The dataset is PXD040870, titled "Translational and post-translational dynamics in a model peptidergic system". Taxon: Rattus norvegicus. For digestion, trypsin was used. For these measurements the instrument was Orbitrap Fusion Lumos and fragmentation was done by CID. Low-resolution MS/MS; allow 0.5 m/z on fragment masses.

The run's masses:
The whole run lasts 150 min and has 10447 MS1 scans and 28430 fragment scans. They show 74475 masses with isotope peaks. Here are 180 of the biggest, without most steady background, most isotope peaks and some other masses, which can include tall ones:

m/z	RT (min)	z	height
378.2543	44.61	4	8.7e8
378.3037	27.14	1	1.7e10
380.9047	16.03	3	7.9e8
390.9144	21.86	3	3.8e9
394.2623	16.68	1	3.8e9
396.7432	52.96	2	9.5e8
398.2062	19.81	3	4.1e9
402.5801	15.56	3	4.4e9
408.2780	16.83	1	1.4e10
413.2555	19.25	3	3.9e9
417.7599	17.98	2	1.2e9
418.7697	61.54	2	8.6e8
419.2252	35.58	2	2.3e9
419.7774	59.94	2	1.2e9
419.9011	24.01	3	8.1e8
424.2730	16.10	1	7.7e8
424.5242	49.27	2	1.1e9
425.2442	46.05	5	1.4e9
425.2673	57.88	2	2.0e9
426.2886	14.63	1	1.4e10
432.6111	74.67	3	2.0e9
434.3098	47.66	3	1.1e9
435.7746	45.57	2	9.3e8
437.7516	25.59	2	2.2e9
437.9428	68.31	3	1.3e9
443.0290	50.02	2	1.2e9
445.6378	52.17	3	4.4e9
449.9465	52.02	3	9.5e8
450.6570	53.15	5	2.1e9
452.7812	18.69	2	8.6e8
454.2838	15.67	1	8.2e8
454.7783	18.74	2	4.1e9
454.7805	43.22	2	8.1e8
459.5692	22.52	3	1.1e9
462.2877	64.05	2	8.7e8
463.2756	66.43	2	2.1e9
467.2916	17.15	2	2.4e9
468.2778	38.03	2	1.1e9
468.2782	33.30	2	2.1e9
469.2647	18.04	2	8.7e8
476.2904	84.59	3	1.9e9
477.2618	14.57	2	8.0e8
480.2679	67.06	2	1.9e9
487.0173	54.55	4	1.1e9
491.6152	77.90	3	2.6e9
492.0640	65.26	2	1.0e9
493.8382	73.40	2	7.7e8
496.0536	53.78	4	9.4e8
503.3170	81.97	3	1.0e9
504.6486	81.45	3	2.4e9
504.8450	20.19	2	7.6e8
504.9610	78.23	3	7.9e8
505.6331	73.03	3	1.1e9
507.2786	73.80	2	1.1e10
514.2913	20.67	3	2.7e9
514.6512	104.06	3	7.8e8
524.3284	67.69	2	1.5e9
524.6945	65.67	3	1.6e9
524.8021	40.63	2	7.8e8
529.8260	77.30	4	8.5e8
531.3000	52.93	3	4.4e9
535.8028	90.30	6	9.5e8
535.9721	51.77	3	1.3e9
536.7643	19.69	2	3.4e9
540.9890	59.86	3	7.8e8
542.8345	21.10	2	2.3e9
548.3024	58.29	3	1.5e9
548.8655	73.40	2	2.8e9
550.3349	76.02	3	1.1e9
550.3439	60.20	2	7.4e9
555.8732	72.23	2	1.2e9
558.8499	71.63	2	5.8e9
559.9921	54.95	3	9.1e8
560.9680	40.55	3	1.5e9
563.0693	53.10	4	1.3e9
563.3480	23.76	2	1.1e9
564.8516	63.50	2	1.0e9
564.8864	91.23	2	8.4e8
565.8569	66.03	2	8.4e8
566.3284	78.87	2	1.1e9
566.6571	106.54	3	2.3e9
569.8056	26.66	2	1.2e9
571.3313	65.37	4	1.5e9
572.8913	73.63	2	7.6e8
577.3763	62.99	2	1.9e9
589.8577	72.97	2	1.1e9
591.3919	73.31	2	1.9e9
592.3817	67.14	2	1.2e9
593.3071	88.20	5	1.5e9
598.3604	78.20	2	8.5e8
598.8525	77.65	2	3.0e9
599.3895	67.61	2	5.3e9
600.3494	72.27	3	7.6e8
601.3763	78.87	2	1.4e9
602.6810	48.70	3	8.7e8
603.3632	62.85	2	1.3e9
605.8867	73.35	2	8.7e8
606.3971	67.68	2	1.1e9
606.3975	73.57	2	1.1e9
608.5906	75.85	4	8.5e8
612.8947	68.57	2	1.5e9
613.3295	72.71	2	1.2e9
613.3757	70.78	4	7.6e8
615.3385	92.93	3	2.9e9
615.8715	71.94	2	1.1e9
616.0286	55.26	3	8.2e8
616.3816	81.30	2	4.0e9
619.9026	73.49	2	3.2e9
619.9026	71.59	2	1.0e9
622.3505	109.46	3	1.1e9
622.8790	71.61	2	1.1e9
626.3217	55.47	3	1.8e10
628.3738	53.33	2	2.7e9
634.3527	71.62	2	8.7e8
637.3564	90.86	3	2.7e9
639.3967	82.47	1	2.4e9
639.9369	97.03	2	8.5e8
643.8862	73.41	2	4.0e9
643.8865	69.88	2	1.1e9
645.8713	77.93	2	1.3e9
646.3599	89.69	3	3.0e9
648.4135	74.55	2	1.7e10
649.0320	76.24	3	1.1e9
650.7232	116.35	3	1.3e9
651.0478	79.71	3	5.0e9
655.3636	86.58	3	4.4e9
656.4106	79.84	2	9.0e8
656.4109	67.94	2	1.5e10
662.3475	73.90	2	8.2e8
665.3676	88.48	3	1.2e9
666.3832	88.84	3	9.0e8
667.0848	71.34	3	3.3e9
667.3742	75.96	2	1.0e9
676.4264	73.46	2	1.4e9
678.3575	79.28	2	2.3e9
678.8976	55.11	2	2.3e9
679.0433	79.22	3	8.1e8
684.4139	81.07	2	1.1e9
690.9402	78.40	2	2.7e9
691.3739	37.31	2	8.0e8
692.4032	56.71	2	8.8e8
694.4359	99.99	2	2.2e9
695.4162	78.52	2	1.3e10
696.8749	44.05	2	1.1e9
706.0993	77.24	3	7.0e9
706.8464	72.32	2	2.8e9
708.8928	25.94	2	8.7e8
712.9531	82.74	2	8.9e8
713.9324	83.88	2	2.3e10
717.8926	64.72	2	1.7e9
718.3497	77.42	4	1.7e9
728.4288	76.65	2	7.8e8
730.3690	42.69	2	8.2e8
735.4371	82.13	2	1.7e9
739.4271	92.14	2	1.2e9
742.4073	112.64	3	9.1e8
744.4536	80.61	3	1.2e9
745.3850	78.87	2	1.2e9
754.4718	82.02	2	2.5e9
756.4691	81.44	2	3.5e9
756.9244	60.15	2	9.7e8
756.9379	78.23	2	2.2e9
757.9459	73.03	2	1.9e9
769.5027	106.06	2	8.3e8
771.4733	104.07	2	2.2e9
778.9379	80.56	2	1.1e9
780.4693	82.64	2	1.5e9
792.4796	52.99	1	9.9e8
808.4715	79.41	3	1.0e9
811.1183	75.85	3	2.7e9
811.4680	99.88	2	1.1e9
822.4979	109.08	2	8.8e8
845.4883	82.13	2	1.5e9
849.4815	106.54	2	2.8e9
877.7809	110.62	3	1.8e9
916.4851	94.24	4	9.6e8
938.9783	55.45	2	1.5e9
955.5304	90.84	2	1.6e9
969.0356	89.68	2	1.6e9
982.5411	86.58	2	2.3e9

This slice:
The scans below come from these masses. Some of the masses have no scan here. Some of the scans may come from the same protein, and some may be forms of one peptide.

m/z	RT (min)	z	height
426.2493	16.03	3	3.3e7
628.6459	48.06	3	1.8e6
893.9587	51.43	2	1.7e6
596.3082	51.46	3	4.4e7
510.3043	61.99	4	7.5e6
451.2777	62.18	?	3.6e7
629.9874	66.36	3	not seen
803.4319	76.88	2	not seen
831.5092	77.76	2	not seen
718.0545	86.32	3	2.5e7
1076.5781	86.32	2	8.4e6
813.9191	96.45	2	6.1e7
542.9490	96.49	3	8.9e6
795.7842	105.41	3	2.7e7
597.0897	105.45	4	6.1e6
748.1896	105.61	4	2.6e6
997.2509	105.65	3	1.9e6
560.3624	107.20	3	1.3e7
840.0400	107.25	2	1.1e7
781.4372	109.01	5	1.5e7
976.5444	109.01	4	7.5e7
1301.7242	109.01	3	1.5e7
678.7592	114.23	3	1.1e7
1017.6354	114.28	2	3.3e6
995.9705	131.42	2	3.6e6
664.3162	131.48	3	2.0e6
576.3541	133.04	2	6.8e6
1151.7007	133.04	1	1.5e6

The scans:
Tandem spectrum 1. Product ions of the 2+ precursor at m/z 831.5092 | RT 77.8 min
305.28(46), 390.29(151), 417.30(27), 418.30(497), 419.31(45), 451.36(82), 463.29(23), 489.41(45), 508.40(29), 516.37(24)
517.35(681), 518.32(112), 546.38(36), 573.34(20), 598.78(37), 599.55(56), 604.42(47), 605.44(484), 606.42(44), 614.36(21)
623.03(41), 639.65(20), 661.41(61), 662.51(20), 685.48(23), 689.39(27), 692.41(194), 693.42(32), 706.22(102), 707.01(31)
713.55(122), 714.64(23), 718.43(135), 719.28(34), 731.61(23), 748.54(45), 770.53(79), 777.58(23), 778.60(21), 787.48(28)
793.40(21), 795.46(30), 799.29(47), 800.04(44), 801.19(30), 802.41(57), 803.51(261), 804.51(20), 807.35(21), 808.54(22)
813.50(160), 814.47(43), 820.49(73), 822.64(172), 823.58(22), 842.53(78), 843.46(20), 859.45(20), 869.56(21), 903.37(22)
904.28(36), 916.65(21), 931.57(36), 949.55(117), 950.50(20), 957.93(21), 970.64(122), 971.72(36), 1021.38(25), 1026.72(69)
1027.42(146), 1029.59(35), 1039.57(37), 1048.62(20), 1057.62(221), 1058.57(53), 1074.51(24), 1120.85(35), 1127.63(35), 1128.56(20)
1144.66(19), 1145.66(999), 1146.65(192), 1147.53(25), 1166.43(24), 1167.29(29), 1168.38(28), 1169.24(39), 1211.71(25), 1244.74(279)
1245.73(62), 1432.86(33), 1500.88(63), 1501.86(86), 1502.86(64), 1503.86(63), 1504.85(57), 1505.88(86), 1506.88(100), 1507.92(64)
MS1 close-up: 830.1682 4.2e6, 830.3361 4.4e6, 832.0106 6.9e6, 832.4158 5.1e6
Candidate peptides:
1) [TMTpro]-IVPVEQSPGK[TMTpro] (prob. 0.99)
Source protein: Consortin, connexin sorting protein (Cnst, A0A8I5ZKG8)
Marked peaks: 390.29 is a(1); 418.30 is b(1); 419.31 is b(1) M+1; 451.36 is y(1); 489.41 is a(2); 508.40 is y(2); 517.35 is b(2); 518.32 is b(2) M+1; 605.44 is y(3); 606.42 is y(3) M+1; 614.36 is b(3); 685.48 is a(4); 692.41 is y(4); 693.42 is y(4) M+1; 713.55 is b(4); 714.64 is b(4) M+1; 802.41 is y(5)-H2O; 803.51 is y(5)-NH3; 804.51 is y(5)-NH3 M+1; 820.49 is y(5); 822.64 is precursor-H2O 2+; 842.53 is b(5); 843.46 is b(5) M+1; 931.57 is y(6)-H2O; 949.55 is y(6); 950.50 is y(6) M+1; 970.64 is b(6); 971.72 is b(6) M+1; 1039.57 is b(7)-H2O; 1048.62 is y(7); 1057.62 is b(7); 1058.57 is b(7) M+1; 1127.63 is y(8)-H2O; 1145.66 is y(8); 1146.65 is y(8) M+1; 1211.71 is b(9); 1244.74 is y(9); 1245.73 is y(9) M+1

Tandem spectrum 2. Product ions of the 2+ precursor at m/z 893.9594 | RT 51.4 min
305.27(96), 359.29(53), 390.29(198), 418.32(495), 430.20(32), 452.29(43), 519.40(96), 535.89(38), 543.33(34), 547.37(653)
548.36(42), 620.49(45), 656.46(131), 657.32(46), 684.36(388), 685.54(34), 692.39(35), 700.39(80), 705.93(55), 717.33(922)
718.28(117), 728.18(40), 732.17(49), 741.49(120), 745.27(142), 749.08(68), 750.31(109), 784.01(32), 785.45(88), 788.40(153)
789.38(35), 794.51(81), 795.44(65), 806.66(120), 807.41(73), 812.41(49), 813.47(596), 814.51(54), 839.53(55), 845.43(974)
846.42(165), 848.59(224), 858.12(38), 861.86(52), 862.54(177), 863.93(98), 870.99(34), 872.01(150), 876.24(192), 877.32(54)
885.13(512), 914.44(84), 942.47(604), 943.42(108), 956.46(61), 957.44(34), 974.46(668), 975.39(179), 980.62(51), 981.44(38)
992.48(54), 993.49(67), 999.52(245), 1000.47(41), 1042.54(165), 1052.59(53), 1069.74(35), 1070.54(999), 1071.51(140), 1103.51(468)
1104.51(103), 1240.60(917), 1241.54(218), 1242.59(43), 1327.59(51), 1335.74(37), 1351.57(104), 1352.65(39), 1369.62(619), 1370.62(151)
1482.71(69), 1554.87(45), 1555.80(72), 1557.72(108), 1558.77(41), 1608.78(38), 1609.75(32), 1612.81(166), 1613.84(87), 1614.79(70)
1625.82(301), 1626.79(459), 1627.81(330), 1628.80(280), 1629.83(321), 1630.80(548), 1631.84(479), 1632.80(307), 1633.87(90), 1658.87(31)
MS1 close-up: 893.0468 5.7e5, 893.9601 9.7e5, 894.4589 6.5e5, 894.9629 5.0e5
Candidate peptides:
1) [TMTpro]-LEHEEGAPC[Carbamidomethyl]TAIR (prob. 0.99)
Source protein: Cyclin-dependent kinase 18 (Cdk18, O35832) (or a close relative)
Marked peaks: 359.29 is y(3); 390.29 is a(1); 418.32 is b(1); 519.40 is a(2); 547.37 is b(2); 548.36 is b(2) M+1; 656.46 is a(3); 684.36 is b(3); 685.54 is b(3) M+1; 700.39 is y(6)-NH3; 717.33 is y(6); 718.28 is y(6) M+1; 785.45 is a(4); 788.40 is y(7); 789.38 is y(7) M+1; 813.47 is b(4); 814.51 is b(4) M+1; 845.43 is y(8); 846.42 is y(8) M+1; 885.13 is precursor-H2O 2+; 914.44 is a(5); 942.47 is b(5); 943.42 is b(5) M+1; 956.46 is y(9)-H2O; 974.46 is y(9); 975.39 is y(9) M+1; 999.52 is b(6); 1000.47 is b(6) M+1; 1042.54 is a(7); 1052.59 is b(7)-H2O; 1070.54 is b(7); 1071.51 is b(7) M+1; 1103.51 is y(10); 1104.51 is y(10) M+1; 1240.60 is y(11); 1241.54 is y(11) M+1; 1327.59 is b(9); 1351.57 is y(12)-H2O; 1369.62 is y(12); 1370.62 is y(12) M+1; 1482.71 is b(11)-NH3; 1612.81 is b(12); 1613.84 is b(12) M+1

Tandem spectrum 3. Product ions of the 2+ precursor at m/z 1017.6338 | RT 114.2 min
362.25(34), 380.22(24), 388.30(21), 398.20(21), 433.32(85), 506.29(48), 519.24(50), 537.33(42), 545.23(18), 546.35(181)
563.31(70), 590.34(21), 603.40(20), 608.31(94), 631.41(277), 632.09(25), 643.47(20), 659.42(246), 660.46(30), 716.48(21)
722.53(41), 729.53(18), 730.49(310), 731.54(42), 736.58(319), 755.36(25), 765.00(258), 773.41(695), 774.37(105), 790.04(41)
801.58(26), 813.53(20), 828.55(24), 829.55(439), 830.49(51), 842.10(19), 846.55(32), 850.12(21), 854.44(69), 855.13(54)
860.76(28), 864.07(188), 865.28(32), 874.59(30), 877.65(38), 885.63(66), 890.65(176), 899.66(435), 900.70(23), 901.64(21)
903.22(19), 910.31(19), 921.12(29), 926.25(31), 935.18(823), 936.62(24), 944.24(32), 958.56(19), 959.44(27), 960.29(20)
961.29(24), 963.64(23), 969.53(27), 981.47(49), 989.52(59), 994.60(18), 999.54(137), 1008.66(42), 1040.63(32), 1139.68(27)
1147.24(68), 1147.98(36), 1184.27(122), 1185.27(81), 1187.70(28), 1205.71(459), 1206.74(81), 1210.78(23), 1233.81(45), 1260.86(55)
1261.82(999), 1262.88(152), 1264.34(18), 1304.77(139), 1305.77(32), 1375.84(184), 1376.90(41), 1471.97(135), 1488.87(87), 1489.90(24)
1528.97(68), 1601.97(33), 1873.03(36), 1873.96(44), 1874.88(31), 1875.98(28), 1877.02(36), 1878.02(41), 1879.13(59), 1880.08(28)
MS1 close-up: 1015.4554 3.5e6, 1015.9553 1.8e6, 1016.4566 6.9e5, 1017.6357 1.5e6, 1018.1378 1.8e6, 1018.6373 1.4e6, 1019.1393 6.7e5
Candidate peptides:
1) [TMTpro]-GALLAVK[TMTpro]PLGPTAAF (prob. 0.99)
Source protein: Phosphatidylinositol 4-phosphate 5-kinase type-1 gamma (Pip5k1c, Q5I6B8)
Marked peaks: 362.25 is b(1); 433.32 is b(2); 506.29 is y(5); 545.23 is y(6)-H2O; 546.35 is b(3); 563.31 is y(6); 603.40 is y(9) 2+; 631.41 is a(4); 659.42 is b(4); 660.46 is b(4) M+1; 730.49 is b(5); 731.54 is b(5) M+1; 736.58 is b(9) 2+; 755.36 is y(8)-H2O; 765.00 is b(10) 2+; 773.41 is y(8); 774.37 is y(8) M+1; 829.55 is b(6); 830.49 is b(6) M+1; 864.07 is b(12) 2+; 890.65 is b(13)-H2O 2+; 899.66 is b(13) 2+; 935.18 is b(14) 2+; 1008.66 is precursor-H2O 2+; 1187.70 is y(9)-H2O; 1205.71 is y(9); 1206.74 is y(9) M+1; 1233.81 is a(7); 1261.82 is b(7); 1262.88 is b(7) M+1; 1304.77 is y(10); 1305.77 is y(10) M+1; 1375.84 is y(11); 1376.90 is y(11) M+1; 1471.97 is b(9); 1488.87 is y(12); 1489.90 is y(12) M+1; 1528.97 is b(10); 1601.97 is y(13)

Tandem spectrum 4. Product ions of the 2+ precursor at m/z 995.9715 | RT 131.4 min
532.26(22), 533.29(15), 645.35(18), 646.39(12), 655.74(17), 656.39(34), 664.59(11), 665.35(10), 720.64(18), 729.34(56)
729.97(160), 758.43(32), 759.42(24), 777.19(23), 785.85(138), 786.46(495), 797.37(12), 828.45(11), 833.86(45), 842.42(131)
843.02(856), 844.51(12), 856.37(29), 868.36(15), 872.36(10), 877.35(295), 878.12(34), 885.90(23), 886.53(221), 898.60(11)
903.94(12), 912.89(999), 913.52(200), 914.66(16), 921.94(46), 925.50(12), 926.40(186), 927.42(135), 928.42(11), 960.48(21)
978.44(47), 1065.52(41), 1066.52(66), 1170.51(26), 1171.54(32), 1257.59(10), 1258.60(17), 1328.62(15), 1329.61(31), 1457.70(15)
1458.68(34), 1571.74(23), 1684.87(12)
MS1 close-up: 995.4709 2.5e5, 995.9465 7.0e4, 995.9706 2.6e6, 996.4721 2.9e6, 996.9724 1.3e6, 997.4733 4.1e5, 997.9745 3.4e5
Candidate peptides:
1) [TMTpro]-M[Oxidation]EDTEPFSAELLSAM (prob. 0.90)
Source protein: Guanine nucleotide-binding protein G(o) subunit alpha (Gnao1, P59215)
Marked peaks: 926.40 is b(5); 927.42 is b(5) M+1; 1065.52 is y(10); 1170.51 is b(7); 1257.59 is b(8); 1328.62 is b(9)

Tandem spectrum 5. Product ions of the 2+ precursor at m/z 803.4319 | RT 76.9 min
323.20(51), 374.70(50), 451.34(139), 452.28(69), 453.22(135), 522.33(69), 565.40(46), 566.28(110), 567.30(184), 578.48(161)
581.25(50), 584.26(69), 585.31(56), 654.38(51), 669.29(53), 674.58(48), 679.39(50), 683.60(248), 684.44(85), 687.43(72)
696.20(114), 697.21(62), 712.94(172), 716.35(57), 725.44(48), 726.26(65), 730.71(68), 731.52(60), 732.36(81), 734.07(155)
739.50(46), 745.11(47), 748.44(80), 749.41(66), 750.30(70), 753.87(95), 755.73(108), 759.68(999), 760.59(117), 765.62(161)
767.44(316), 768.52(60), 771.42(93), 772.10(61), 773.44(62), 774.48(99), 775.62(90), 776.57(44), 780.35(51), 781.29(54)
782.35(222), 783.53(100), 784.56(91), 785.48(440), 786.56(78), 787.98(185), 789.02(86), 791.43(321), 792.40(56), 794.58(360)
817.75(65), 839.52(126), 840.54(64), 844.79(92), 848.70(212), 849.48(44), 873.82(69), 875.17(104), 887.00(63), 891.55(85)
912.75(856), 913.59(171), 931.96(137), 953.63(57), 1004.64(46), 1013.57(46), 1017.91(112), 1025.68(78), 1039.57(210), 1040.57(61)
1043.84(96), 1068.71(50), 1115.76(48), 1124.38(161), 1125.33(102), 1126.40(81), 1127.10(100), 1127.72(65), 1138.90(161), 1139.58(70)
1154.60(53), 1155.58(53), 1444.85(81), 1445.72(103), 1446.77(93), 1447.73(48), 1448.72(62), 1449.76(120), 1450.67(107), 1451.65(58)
Candidate peptides:
1) [TMTpro]-FDSIC[Carbamidomethyl]NNK[TMTpro] (prob. 0.90)
Source protein: Guanine nucleotide-binding protein G(o) subunit alpha (Gnao1, P59215) (or a close relative)
Marked peaks: 451.34 is y(1); 452.28 is b(1); 565.40 is y(2); 567.30 is b(2); 654.38 is b(3); 679.39 is y(3); 767.44 is b(4); 768.52 is b(4) M+1; 794.58 is precursor-H2O 2+; 839.52 is y(4); 840.54 is y(4) M+1; 1039.57 is y(6); 1040.57 is y(6) M+1; 1154.60 is y(7); 1155.58 is b(7)

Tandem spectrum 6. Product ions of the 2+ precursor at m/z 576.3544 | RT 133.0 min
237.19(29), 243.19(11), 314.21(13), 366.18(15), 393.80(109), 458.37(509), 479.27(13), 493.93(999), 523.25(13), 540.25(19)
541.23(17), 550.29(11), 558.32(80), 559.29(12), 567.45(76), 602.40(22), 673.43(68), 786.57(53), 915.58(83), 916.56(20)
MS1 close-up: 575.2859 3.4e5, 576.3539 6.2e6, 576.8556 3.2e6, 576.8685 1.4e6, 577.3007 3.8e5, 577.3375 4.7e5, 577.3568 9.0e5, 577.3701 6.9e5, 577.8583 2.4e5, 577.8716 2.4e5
Candidate peptides:
1) [TMTpro]-ALLALEAF (prob. 0.90)
Source protein: Maleylacetoacetate isomerase (Gstz1, P57113)
Marked peaks: 237.19 is y(2); 366.18 is y(3); 567.45 is precursor-H2O 2+; 602.40 is b(3); 673.43 is b(4); 786.57 is b(5); 915.58 is b(6); 916.56 is b(6) M+1

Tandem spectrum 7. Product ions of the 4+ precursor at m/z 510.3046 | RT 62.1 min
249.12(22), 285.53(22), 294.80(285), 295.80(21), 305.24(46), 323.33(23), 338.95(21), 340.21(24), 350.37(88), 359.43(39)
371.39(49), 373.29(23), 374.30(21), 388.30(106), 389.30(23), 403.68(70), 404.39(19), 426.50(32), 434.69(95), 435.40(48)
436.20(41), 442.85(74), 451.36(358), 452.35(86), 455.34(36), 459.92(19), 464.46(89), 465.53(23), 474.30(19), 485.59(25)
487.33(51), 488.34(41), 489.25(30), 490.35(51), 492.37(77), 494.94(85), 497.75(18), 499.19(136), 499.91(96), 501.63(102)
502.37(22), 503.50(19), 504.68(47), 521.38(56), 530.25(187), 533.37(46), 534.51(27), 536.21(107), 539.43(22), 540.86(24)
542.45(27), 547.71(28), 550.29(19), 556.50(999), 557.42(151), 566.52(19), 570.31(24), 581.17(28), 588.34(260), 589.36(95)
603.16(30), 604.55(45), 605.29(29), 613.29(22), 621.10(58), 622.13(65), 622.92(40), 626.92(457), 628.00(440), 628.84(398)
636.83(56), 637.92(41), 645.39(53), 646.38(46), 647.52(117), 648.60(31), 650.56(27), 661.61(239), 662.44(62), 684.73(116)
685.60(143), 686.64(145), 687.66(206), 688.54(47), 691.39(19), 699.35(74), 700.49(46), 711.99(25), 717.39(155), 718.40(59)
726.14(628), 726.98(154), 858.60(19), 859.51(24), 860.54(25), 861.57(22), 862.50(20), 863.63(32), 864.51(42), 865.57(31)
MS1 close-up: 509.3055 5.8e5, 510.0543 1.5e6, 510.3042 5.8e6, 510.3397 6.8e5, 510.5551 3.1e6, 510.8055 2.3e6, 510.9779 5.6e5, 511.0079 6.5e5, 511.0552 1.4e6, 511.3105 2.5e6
Candidate peptides:
1) [TMTpro]-MK[TMTpro]ENPLEHK[TMTpro] (prob. 0.99)
Source protein: Rho GTPase-activating protein 26 (Arhgap26, A0A8I6APL5)
Marked peaks: 294.80 is y(2) 2+; 434.69 is b(2) 2+; 451.36 is y(1); 452.35 is y(1) M+1; 464.46 is y(5) 2+; 499.19 is b(3) 2+; 530.25 is b(8) 3+; 556.50 is b(4) 2+; 588.34 is y(2); 589.36 is y(2) M+1; 661.61 is b(6) 2+; 717.39 is y(3); 718.40 is y(3) M+1; 726.14 is b(7) 2+

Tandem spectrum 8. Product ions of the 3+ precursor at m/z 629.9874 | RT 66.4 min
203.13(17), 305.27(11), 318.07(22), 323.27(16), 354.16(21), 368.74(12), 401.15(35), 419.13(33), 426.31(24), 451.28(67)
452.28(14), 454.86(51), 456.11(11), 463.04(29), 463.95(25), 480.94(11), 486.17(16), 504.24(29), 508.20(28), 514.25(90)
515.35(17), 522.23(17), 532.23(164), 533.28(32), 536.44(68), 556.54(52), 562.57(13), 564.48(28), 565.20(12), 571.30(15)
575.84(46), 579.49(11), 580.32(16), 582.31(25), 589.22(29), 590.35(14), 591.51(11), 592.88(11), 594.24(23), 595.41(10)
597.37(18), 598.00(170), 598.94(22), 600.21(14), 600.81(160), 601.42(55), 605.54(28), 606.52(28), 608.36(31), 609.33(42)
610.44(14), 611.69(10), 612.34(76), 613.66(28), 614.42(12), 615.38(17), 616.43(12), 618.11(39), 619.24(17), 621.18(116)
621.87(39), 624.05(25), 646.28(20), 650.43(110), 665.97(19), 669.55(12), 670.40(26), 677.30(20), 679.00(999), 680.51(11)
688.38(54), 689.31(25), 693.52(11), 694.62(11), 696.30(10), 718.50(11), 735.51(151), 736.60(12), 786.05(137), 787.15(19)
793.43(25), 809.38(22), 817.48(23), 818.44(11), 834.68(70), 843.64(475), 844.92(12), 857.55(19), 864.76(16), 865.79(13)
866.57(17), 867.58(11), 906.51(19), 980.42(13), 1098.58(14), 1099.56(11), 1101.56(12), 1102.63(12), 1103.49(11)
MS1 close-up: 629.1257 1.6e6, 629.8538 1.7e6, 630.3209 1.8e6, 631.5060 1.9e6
Candidate peptides:
1) AMDTLGVEYGDK[TMTpro]ER (prob. 0.99)
Source protein: Guanine nucleotide-binding protein G(o) subunit alpha (Gnao1, P59215)
Marked peaks: 318.07 is b(3); 419.13 is b(4); 426.31 is y(4) 2+; 454.86 is y(5) 2+; 514.25 is b(5)-H2O; 515.35 is b(5)-H2O M+1; 532.23 is b(5); 533.28 is b(5) M+1; 536.44 is y(6) 2+; 589.22 is b(6); 590.35 is b(6) M+1; 600.81 is y(7) 2+; 650.43 is y(8) 2+; 679.00 is y(9) 2+; 688.38 is b(7); 689.31 is b(7) M+1; 735.51 is y(10) 2+; 786.05 is y(11) 2+; 817.48 is b(8); 818.44 is b(8) M+1; 843.64 is y(12) 2+

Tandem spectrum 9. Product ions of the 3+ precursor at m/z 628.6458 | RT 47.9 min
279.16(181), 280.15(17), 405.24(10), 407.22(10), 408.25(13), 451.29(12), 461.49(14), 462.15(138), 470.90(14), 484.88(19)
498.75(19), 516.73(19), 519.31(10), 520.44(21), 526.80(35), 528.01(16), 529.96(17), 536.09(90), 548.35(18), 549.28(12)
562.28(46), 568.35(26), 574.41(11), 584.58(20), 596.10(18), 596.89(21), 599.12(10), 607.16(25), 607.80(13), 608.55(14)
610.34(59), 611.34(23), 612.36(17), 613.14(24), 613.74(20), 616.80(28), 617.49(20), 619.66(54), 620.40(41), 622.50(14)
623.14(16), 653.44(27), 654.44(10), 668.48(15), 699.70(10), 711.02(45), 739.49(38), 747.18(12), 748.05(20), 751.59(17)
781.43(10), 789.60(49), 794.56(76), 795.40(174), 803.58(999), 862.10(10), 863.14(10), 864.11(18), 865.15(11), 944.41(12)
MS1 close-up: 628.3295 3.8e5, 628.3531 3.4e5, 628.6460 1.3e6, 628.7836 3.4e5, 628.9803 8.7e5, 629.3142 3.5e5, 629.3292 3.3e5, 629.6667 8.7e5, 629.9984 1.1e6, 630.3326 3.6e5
Candidate peptides:
1) [TMTpro]-TLTPGGHAEHDGQPY (prob. 0.99)
Source protein: Cysteine-rich protein 2 (Crip2, P36201)
Marked peaks: 279.16 is y(2); 520.44 is b(8) 2+; 536.09 is b(13) 3+; 562.28 is y(5)-NH3; 620.40 is b(3); 653.44 is b(10) 2+; 711.02 is b(11) 2+; 739.49 is b(12) 2+; 794.56 is b(13)-H2O 2+; 803.58 is b(13) 2+

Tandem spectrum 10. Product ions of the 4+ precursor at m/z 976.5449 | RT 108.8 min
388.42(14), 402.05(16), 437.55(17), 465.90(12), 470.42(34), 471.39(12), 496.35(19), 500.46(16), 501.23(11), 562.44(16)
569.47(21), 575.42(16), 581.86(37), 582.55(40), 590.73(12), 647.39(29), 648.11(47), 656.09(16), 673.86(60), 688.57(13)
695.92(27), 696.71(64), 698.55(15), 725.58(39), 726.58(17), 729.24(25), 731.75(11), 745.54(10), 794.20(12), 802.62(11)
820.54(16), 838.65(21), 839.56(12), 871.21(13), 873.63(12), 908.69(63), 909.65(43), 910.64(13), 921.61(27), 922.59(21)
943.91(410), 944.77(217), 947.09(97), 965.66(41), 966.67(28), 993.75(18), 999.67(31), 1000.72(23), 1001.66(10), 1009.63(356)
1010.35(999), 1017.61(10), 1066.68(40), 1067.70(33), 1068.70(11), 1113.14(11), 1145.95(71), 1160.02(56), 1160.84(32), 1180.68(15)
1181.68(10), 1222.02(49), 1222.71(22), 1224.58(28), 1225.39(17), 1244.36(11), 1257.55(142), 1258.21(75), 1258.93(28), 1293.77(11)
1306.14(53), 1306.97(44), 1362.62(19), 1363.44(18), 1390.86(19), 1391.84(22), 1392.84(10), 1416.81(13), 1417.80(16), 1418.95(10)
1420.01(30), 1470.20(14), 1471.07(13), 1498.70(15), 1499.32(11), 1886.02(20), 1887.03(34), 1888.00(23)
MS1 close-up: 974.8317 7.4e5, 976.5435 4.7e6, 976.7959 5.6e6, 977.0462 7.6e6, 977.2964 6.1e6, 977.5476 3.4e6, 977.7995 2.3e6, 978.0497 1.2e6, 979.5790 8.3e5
Candidate peptides:
1) [TMTpro]-GVNIGGAGSYIYEK[TMTpro]PPTEAPQVTGPIEVPVVR (prob. 0.99)
Source protein: Cysteine-rich protein 2 (Crip2, P36201)
Marked peaks: 470.42 is y(4); 471.39 is y(4) M+1; 569.47 is y(5); 695.92 is y(13) 2+; 908.69 is y(8); 909.65 is y(8) M+1; 943.91 is y(18) 2+; 965.66 is y(9); 966.67 is y(9) M+1; 999.67 is b(9)-H2O; 1000.72 is b(9)-H2O M+1; 1009.63 is b(14) 2+; 1066.68 is y(10); 1067.70 is y(10) M+1; 1160.02 is y(19) 2+; 1222.02 is b(18) 2+; 1224.58 is y(20) 2+; 1257.55 is b(19) 2+

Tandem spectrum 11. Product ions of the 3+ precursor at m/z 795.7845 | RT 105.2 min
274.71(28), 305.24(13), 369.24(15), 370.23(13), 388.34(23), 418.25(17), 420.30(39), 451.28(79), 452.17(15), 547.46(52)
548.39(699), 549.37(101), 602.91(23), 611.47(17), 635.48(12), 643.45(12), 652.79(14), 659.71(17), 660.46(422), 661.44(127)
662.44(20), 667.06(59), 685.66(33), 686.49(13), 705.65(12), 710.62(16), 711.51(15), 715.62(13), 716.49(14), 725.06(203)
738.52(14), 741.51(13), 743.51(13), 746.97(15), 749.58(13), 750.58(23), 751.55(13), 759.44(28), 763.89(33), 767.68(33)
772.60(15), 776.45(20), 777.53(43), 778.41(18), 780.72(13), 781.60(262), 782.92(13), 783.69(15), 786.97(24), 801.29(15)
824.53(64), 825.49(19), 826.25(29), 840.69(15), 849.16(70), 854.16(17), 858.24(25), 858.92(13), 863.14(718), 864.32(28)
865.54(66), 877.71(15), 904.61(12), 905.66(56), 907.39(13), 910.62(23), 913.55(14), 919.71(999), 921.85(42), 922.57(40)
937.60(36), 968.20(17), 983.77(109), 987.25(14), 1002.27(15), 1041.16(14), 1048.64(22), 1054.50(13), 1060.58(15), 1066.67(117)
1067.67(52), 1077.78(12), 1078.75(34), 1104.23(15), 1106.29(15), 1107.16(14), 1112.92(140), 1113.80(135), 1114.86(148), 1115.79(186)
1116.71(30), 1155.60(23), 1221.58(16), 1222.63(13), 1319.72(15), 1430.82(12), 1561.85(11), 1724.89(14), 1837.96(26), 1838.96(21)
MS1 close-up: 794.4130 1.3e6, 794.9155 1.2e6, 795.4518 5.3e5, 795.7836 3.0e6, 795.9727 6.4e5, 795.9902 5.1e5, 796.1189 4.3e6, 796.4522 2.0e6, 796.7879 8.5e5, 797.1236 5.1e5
Candidate peptides:
1) [TMTpro]-DSLRPSMIDELYLPK[TMTpro] (prob. 0.99)
Source protein: Serine protease inhibitor A3N (Serpina3n, P09006)
Marked peaks: 274.71 is y(2) 2+; 420.30 is b(1); 451.28 is y(1); 452.17 is y(1) M+1; 548.39 is y(2); 549.37 is y(2) M+1; 602.91 is b(8) 2+; 660.46 is b(9) 2+; 661.44 is y(3); 662.44 is y(3) M+1; 725.06 is b(10) 2+; 759.44 is b(4)-NH3; 776.45 is b(4); 781.60 is b(11) 2+; 824.53 is y(4); 825.49 is y(4) M+1; 863.14 is b(12) 2+; 910.62 is b(13)-H2O 2+; 919.71 is b(13) 2+; 937.60 is y(5); 983.77 is y(14) 2+; 1048.64 is y(6)-H2O; 1066.67 is y(6); 1067.67 is y(6) M+1; 1319.72 is b(9); 1561.85 is b(11); 1724.89 is b(12); 1837.96 is b(13); 1838.96 is b(13) M+1

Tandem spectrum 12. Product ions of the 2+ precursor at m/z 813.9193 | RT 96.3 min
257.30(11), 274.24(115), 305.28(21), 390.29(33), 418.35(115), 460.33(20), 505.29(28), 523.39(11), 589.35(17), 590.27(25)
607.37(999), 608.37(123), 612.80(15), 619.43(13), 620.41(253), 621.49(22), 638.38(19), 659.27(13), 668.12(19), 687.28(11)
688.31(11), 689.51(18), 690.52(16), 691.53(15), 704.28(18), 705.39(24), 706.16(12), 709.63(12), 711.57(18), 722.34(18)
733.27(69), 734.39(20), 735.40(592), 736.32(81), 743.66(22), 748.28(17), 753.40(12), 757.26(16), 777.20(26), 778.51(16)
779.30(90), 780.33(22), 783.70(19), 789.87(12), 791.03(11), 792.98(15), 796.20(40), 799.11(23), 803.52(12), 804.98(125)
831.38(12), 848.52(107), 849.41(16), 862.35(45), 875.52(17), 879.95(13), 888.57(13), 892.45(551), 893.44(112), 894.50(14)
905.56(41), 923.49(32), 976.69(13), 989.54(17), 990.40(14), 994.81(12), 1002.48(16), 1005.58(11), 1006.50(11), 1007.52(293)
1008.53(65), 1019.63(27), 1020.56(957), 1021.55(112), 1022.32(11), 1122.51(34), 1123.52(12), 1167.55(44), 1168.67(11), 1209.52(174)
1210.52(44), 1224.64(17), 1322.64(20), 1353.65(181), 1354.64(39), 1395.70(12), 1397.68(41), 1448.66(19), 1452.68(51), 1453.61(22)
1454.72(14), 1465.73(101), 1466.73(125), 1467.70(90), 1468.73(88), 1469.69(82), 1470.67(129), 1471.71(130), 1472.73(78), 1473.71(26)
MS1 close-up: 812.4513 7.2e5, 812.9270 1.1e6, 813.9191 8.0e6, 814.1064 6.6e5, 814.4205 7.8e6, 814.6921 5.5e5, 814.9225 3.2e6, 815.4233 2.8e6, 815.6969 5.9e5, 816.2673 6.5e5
Candidate peptides:
1) [TMTpro]-LSDDIGDFGEVR (prob. 0.99)
Source protein: Sodium- and chloride-dependent glycine transporter 1 (Slc6a9, P28572)
Marked peaks: 274.24 is y(2); 418.35 is b(1); 505.29 is b(2); 590.27 is y(5)-NH3; 607.37 is y(5); 608.37 is y(5) M+1; 620.41 is b(3); 621.49 is b(3) M+1; 705.39 is y(6)-NH3; 735.40 is b(4); 736.32 is b(4) M+1; 779.30 is y(7); 780.33 is y(7) M+1; 804.98 is precursor-H2O 2+; 848.52 is b(5); 849.41 is b(5) M+1; 892.45 is y(8); 893.44 is y(8) M+1; 905.56 is b(6); 1007.52 is y(9); 1008.53 is y(9) M+1; 1020.56 is b(7); 1021.55 is b(7) M+1; 1122.51 is y(10); 1123.52 is y(10) M+1; 1167.55 is b(8); 1168.67 is b(8) M+1; 1209.52 is y(11); 1210.52 is y(11) M+1; 1353.65 is b(10); 1354.64 is b(10) M+1; 1452.68 is b(11); 1453.61 is b(11) M+1

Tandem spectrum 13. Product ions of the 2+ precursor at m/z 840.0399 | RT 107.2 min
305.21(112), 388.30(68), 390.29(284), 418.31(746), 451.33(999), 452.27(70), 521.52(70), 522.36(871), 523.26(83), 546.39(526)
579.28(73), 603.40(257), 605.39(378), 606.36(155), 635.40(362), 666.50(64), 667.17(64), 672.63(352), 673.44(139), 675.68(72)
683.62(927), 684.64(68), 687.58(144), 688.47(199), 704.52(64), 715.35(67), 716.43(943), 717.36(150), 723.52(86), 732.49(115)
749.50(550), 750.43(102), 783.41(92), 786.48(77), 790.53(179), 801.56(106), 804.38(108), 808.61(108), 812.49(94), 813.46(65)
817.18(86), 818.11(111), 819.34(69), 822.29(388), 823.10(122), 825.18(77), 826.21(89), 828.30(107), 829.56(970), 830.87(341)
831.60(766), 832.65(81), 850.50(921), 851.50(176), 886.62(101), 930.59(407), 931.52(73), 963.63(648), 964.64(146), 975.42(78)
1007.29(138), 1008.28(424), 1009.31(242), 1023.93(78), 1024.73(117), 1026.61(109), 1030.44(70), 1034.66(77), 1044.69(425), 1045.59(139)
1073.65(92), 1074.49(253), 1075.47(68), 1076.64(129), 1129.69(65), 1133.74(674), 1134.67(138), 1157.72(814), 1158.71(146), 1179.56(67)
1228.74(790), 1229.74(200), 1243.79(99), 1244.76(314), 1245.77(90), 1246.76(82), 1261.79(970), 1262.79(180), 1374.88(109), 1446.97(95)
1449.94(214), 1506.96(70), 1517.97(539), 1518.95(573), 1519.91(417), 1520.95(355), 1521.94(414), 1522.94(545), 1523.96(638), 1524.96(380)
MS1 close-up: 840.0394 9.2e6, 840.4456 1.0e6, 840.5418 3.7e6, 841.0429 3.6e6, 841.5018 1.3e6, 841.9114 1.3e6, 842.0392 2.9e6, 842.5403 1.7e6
Candidate peptides:
1) [TMTpro]-IQGLITNLAK[TMTpro] (prob. 0.99)
Source protein: Serine protease inhibitor A3N (Serpina3n, P09006)
Marked peaks: 390.29 is a(1); 418.31 is b(1); 451.33 is y(1); 452.27 is y(1) M+1; 522.36 is y(2); 523.26 is y(2) M+1; 546.39 is b(2); 603.40 is b(3); 635.40 is y(3); 688.47 is a(4); 716.43 is b(4); 717.36 is b(4) M+1; 732.49 is y(4)-NH3; 749.50 is y(4); 750.43 is y(4) M+1; 801.56 is a(5); 812.49 is b(5)-NH3; 829.56 is b(5); 830.87 is precursor-H2O 2+; 850.50 is y(5); 851.50 is y(5) M+1; 930.59 is b(6); 931.52 is b(6) M+1; 963.63 is y(6); 964.64 is y(6) M+1; 1026.61 is b(7)-H2O; 1044.69 is b(7); 1045.59 is b(7) M+1; 1076.64 is y(7); 1129.69 is a(8); 1133.74 is y(8); 1134.67 is y(8) M+1; 1157.72 is b(8); 1158.71 is b(8) M+1; 1228.74 is b(9); 1229.74 is b(9) M+1; 1243.79 is y(9)-H2O; 1261.79 is y(9); 1262.79 is y(9) M+1

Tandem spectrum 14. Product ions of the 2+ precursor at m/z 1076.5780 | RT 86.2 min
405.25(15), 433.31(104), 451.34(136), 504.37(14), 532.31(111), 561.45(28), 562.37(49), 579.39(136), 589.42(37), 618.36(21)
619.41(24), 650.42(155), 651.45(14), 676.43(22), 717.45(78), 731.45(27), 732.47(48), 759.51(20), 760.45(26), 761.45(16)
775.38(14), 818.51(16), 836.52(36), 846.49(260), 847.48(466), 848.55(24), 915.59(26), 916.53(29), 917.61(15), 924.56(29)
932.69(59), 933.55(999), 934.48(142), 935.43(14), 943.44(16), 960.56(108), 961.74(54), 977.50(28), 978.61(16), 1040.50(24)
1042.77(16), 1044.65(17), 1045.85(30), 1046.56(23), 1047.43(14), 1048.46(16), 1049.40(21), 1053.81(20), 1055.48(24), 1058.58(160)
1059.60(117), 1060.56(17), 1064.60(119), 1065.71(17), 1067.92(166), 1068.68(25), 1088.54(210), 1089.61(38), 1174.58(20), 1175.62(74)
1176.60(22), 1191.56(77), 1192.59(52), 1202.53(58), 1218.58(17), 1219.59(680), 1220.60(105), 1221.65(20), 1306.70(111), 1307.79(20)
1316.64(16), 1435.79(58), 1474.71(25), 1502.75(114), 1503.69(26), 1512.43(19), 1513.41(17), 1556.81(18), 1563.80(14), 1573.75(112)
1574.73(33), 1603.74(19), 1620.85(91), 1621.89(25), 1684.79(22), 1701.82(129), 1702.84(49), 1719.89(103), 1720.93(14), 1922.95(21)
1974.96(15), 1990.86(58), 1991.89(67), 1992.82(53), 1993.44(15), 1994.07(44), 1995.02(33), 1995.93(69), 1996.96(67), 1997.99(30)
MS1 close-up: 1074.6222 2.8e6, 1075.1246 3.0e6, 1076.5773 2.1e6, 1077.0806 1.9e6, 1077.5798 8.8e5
Candidate peptides:
1) [TMTpro]-QVGQENQMPWAQK[TMTpro] (prob. 0.99)
Source protein: Maleylacetoacetate isomerase (Gstz1, P57113)
Marked peaks: 405.25 is a(1); 433.31 is b(1); 451.34 is y(1); 504.37 is a(2); 532.31 is b(2); 562.37 is y(2)-NH3; 579.39 is y(2); 589.42 is b(3); 650.42 is y(3); 651.45 is y(3) M+1; 717.45 is b(4); 836.52 is y(4); 846.49 is b(5); 915.59 is y(5)-H2O; 916.53 is y(5)-NH3; 917.61 is y(5)-NH3 M+1; 933.55 is y(5); 934.48 is y(5) M+1; 960.56 is b(6); 961.74 is b(6) M+1; 1046.56 is y(6)-H2O; 1047.43 is y(6)-H2O M+1; 1064.60 is y(6); 1065.71 is y(6) M+1; 1067.92 is precursor-H2O 2+; 1088.54 is b(7); 1089.61 is b(7) M+1; 1175.62 is y(7)-NH3; 1176.60 is y(7)-NH3 M+1; 1191.56 is a(8); 1202.53 is b(8)-NH3; 1219.59 is b(8); 1220.60 is b(8) M+1; 1306.70 is y(8); 1307.79 is y(8) M+1; 1316.64 is b(9); 1435.79 is y(9); 1474.71 is a(10); 1502.75 is b(10); 1503.69 is b(10) M+1; 1573.75 is b(11); 1574.73 is b(11) M+1; 1620.85 is y(11); 1621.89 is y(11) M+1; 1684.79 is b(12)-NH3; 1701.82 is b(12); 1719.89 is y(12); 1720.93 is y(12) M+1

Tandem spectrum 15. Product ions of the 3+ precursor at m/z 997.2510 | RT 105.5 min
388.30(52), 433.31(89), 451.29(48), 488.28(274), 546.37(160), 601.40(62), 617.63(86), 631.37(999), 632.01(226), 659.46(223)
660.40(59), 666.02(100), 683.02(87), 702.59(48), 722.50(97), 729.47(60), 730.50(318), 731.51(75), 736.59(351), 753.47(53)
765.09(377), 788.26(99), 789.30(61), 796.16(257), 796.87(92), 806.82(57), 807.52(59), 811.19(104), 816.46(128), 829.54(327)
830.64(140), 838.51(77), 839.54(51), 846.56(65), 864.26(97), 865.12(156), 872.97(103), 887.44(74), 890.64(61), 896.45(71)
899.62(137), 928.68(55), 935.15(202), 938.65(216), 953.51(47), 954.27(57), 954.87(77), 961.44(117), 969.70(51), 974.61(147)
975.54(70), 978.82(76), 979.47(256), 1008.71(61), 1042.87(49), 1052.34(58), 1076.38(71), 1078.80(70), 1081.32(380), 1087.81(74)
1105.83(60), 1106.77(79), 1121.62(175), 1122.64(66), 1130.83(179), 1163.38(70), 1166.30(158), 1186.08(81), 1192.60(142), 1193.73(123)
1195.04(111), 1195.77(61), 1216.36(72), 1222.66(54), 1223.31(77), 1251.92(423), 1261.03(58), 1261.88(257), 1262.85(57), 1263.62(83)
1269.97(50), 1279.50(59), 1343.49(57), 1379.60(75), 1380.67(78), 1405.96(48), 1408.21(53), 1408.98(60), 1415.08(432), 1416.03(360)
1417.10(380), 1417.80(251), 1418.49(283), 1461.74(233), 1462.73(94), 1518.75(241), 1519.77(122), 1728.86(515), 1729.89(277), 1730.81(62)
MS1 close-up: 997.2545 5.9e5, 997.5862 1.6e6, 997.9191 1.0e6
Compared with scan 3, the neutral mass is about 955.48 Da heavier. Shared peaks include scan 3's b(5), b(6), b(7), b(9) 2+, b(10) 2+, b(12) 2+, b(13) 2+ and b(14) 2+. Moved by the same mass, divided by the ion's charge: scan 3's y(5) to 1461.74 (y(14) here), y(6) to 1518.75 (y(15) here), y(8) to 1728.86 (y(17) here), y(9) 2+ to 1081.32 (y(18) 2+ here).
Candidate peptides:
1) [TMTpro]-GALLAVK[TMTpro]PLGPTAAFSASQIPSER (prob. 0.99)
Source protein: Phosphatidylinositol 4-phosphate 5-kinase type-1 gamma (Pip5k1c, Q5I6B8)
Marked peaks: 433.31 is b(2); 488.28 is y(4); 546.37 is b(3); 601.40 is y(5); 631.37 is b(7) 2+; 659.46 is b(4); 660.40 is b(4) M+1; 683.02 is y(13) 2+; 722.50 is y(14)-H2O 2+; 729.47 is y(6); 730.50 is b(5); 736.59 is b(9) 2+; 765.09 is b(10) 2+; 807.52 is y(16)-H2O 2+; 816.46 is y(7); 829.54 is b(6); 830.64 is b(6) M+1; 864.26 is b(12) 2+; 865.12 is y(17) 2+; 887.44 is y(8); 890.64 is b(13)-H2O 2+; 899.62 is b(13) 2+; 935.15 is b(14) 2+; 974.61 is y(9); 975.54 is y(9) M+1; 1008.71 is b(15) 2+; 1052.34 is b(16) 2+; 1081.32 is y(18) 2+; 1087.81 is b(17) 2+; 1121.62 is y(10); 1122.64 is y(10) M+1; 1130.83 is y(19) 2+; 1166.30 is y(20) 2+; 1192.60 is y(11); 1193.73 is y(11) M+1; 1195.04 is b(19) 2+; 1222.66 is y(21) 2+; 1251.92 is b(20) 2+; 1261.88 is b(7); 1262.85 is b(7) M+1; 1263.62 is y(12); 1279.50 is y(22) 2+; 1461.74 is y(14); 1462.73 is y(14) M+1; 1518.75 is y(15); 1519.77 is y(15) M+1; 1728.86 is y(17); 1729.89 is y(17) M+1

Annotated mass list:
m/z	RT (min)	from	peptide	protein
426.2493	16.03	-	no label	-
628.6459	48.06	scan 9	[TMTpro]-TLTPGGHAEHDGQPY	Crip2
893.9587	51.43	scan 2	[TMTpro]-LEHEEGAPC[Carbamidomethyl]TAIR	Cdk18 (or a close relative)
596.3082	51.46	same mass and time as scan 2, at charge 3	[TMTpro]-LEHEEGAPC[Carbamidomethyl]TAIR	Cdk18 (or a close relative)
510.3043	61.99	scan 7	[TMTpro]-MK[TMTpro]ENPLEHK[TMTpro]	Arhgap26
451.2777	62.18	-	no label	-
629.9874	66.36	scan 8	AMDTLGVEYGDK[TMTpro]ER	Gnao1
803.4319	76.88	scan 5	[TMTpro]-FDSIC[Carbamidomethyl]NNK[TMTpro]	Gnao1 (or a close relative)
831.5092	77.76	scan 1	[TMTpro]-IVPVEQSPGK[TMTpro]	Cnst
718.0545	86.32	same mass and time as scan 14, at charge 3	[TMTpro]-QVGQENQMPWAQK[TMTpro]	Gstz1
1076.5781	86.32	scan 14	[TMTpro]-QVGQENQMPWAQK[TMTpro]	Gstz1
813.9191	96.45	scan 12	[TMTpro]-LSDDIGDFGEVR	Slc6a9
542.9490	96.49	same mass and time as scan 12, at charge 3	[TMTpro]-LSDDIGDFGEVR	Slc6a9
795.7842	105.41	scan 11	[TMTpro]-DSLRPSMIDELYLPK[TMTpro]	Serpina3n
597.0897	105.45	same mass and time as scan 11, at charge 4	[TMTpro]-DSLRPSMIDELYLPK[TMTpro]	Serpina3n
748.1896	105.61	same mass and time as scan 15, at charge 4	[TMTpro]-GALLAVK[TMTpro]PLGPTAAFSASQIPSER	Pip5k1c
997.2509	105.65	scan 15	[TMTpro]-GALLAVK[TMTpro]PLGPTAAFSASQIPSER	Pip5k1c
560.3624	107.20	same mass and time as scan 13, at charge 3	[TMTpro]-IQGLITNLAK[TMTpro]	Serpina3n
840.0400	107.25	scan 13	[TMTpro]-IQGLITNLAK[TMTpro]	Serpina3n
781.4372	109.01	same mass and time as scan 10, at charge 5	[TMTpro]-GVNIGGAGSYIYEK[TMTpro]PPTEAPQVTGPIEVPVVR	Crip2
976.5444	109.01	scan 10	[TMTpro]-GVNIGGAGSYIYEK[TMTpro]PPTEAPQVTGPIEVPVVR	Crip2
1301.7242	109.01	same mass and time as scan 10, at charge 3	[TMTpro]-GVNIGGAGSYIYEK[TMTpro]PPTEAPQVTGPIEVPVVR	Crip2
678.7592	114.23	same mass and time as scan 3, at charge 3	[TMTpro]-GALLAVK[TMTpro]PLGPTAAF	Pip5k1c
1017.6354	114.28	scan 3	[TMTpro]-GALLAVK[TMTpro]PLGPTAAF	Pip5k1c
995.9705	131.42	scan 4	[TMTpro]-M[Oxidation]EDTEPFSAELLSAM	Gnao1
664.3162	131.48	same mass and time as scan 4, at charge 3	[TMTpro]-M[Oxidation]EDTEPFSAELLSAM	Gnao1
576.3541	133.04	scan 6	[TMTpro]-ALLALEAF	Gstz1
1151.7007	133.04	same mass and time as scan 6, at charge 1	[TMTpro]-ALLALEAF	Gstz1

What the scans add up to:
- Scans 3 and 15: 2 peptides of Phosphatidylinositol 4-phosphate 5-kinase type-1 gamma (Pip5k1c, Q5I6B8). These scans cover residues 460-483 of its 688 residues.
- Scans 4, 5 and 8: 3 peptides of Guanine nucleotide-binding protein G(o) subunit alpha (Gnao1, P59215). These scans cover residues 87-100, 114-128 and 251-258 of its 354 residues. 1 of the peptides could also come from a close relative.
- Scans 6 and 14: 2 peptides of Maleylacetoacetate isomerase (Gstz1, P57113). These scans cover residues 121-133 and 192-199 of its 216 residues.
- Scans 9 and 10: 2 peptides of Cysteine-rich protein 2 (Crip2, P36201). These scans cover residues 66-97 and 159-173 of its 208 residues.
- Scans 11 and 13: 2 peptides of Serine protease inhibitor A3N (Serpina3n, P09006). These scans cover residues 190-199 and 299-313 of its 418 residues.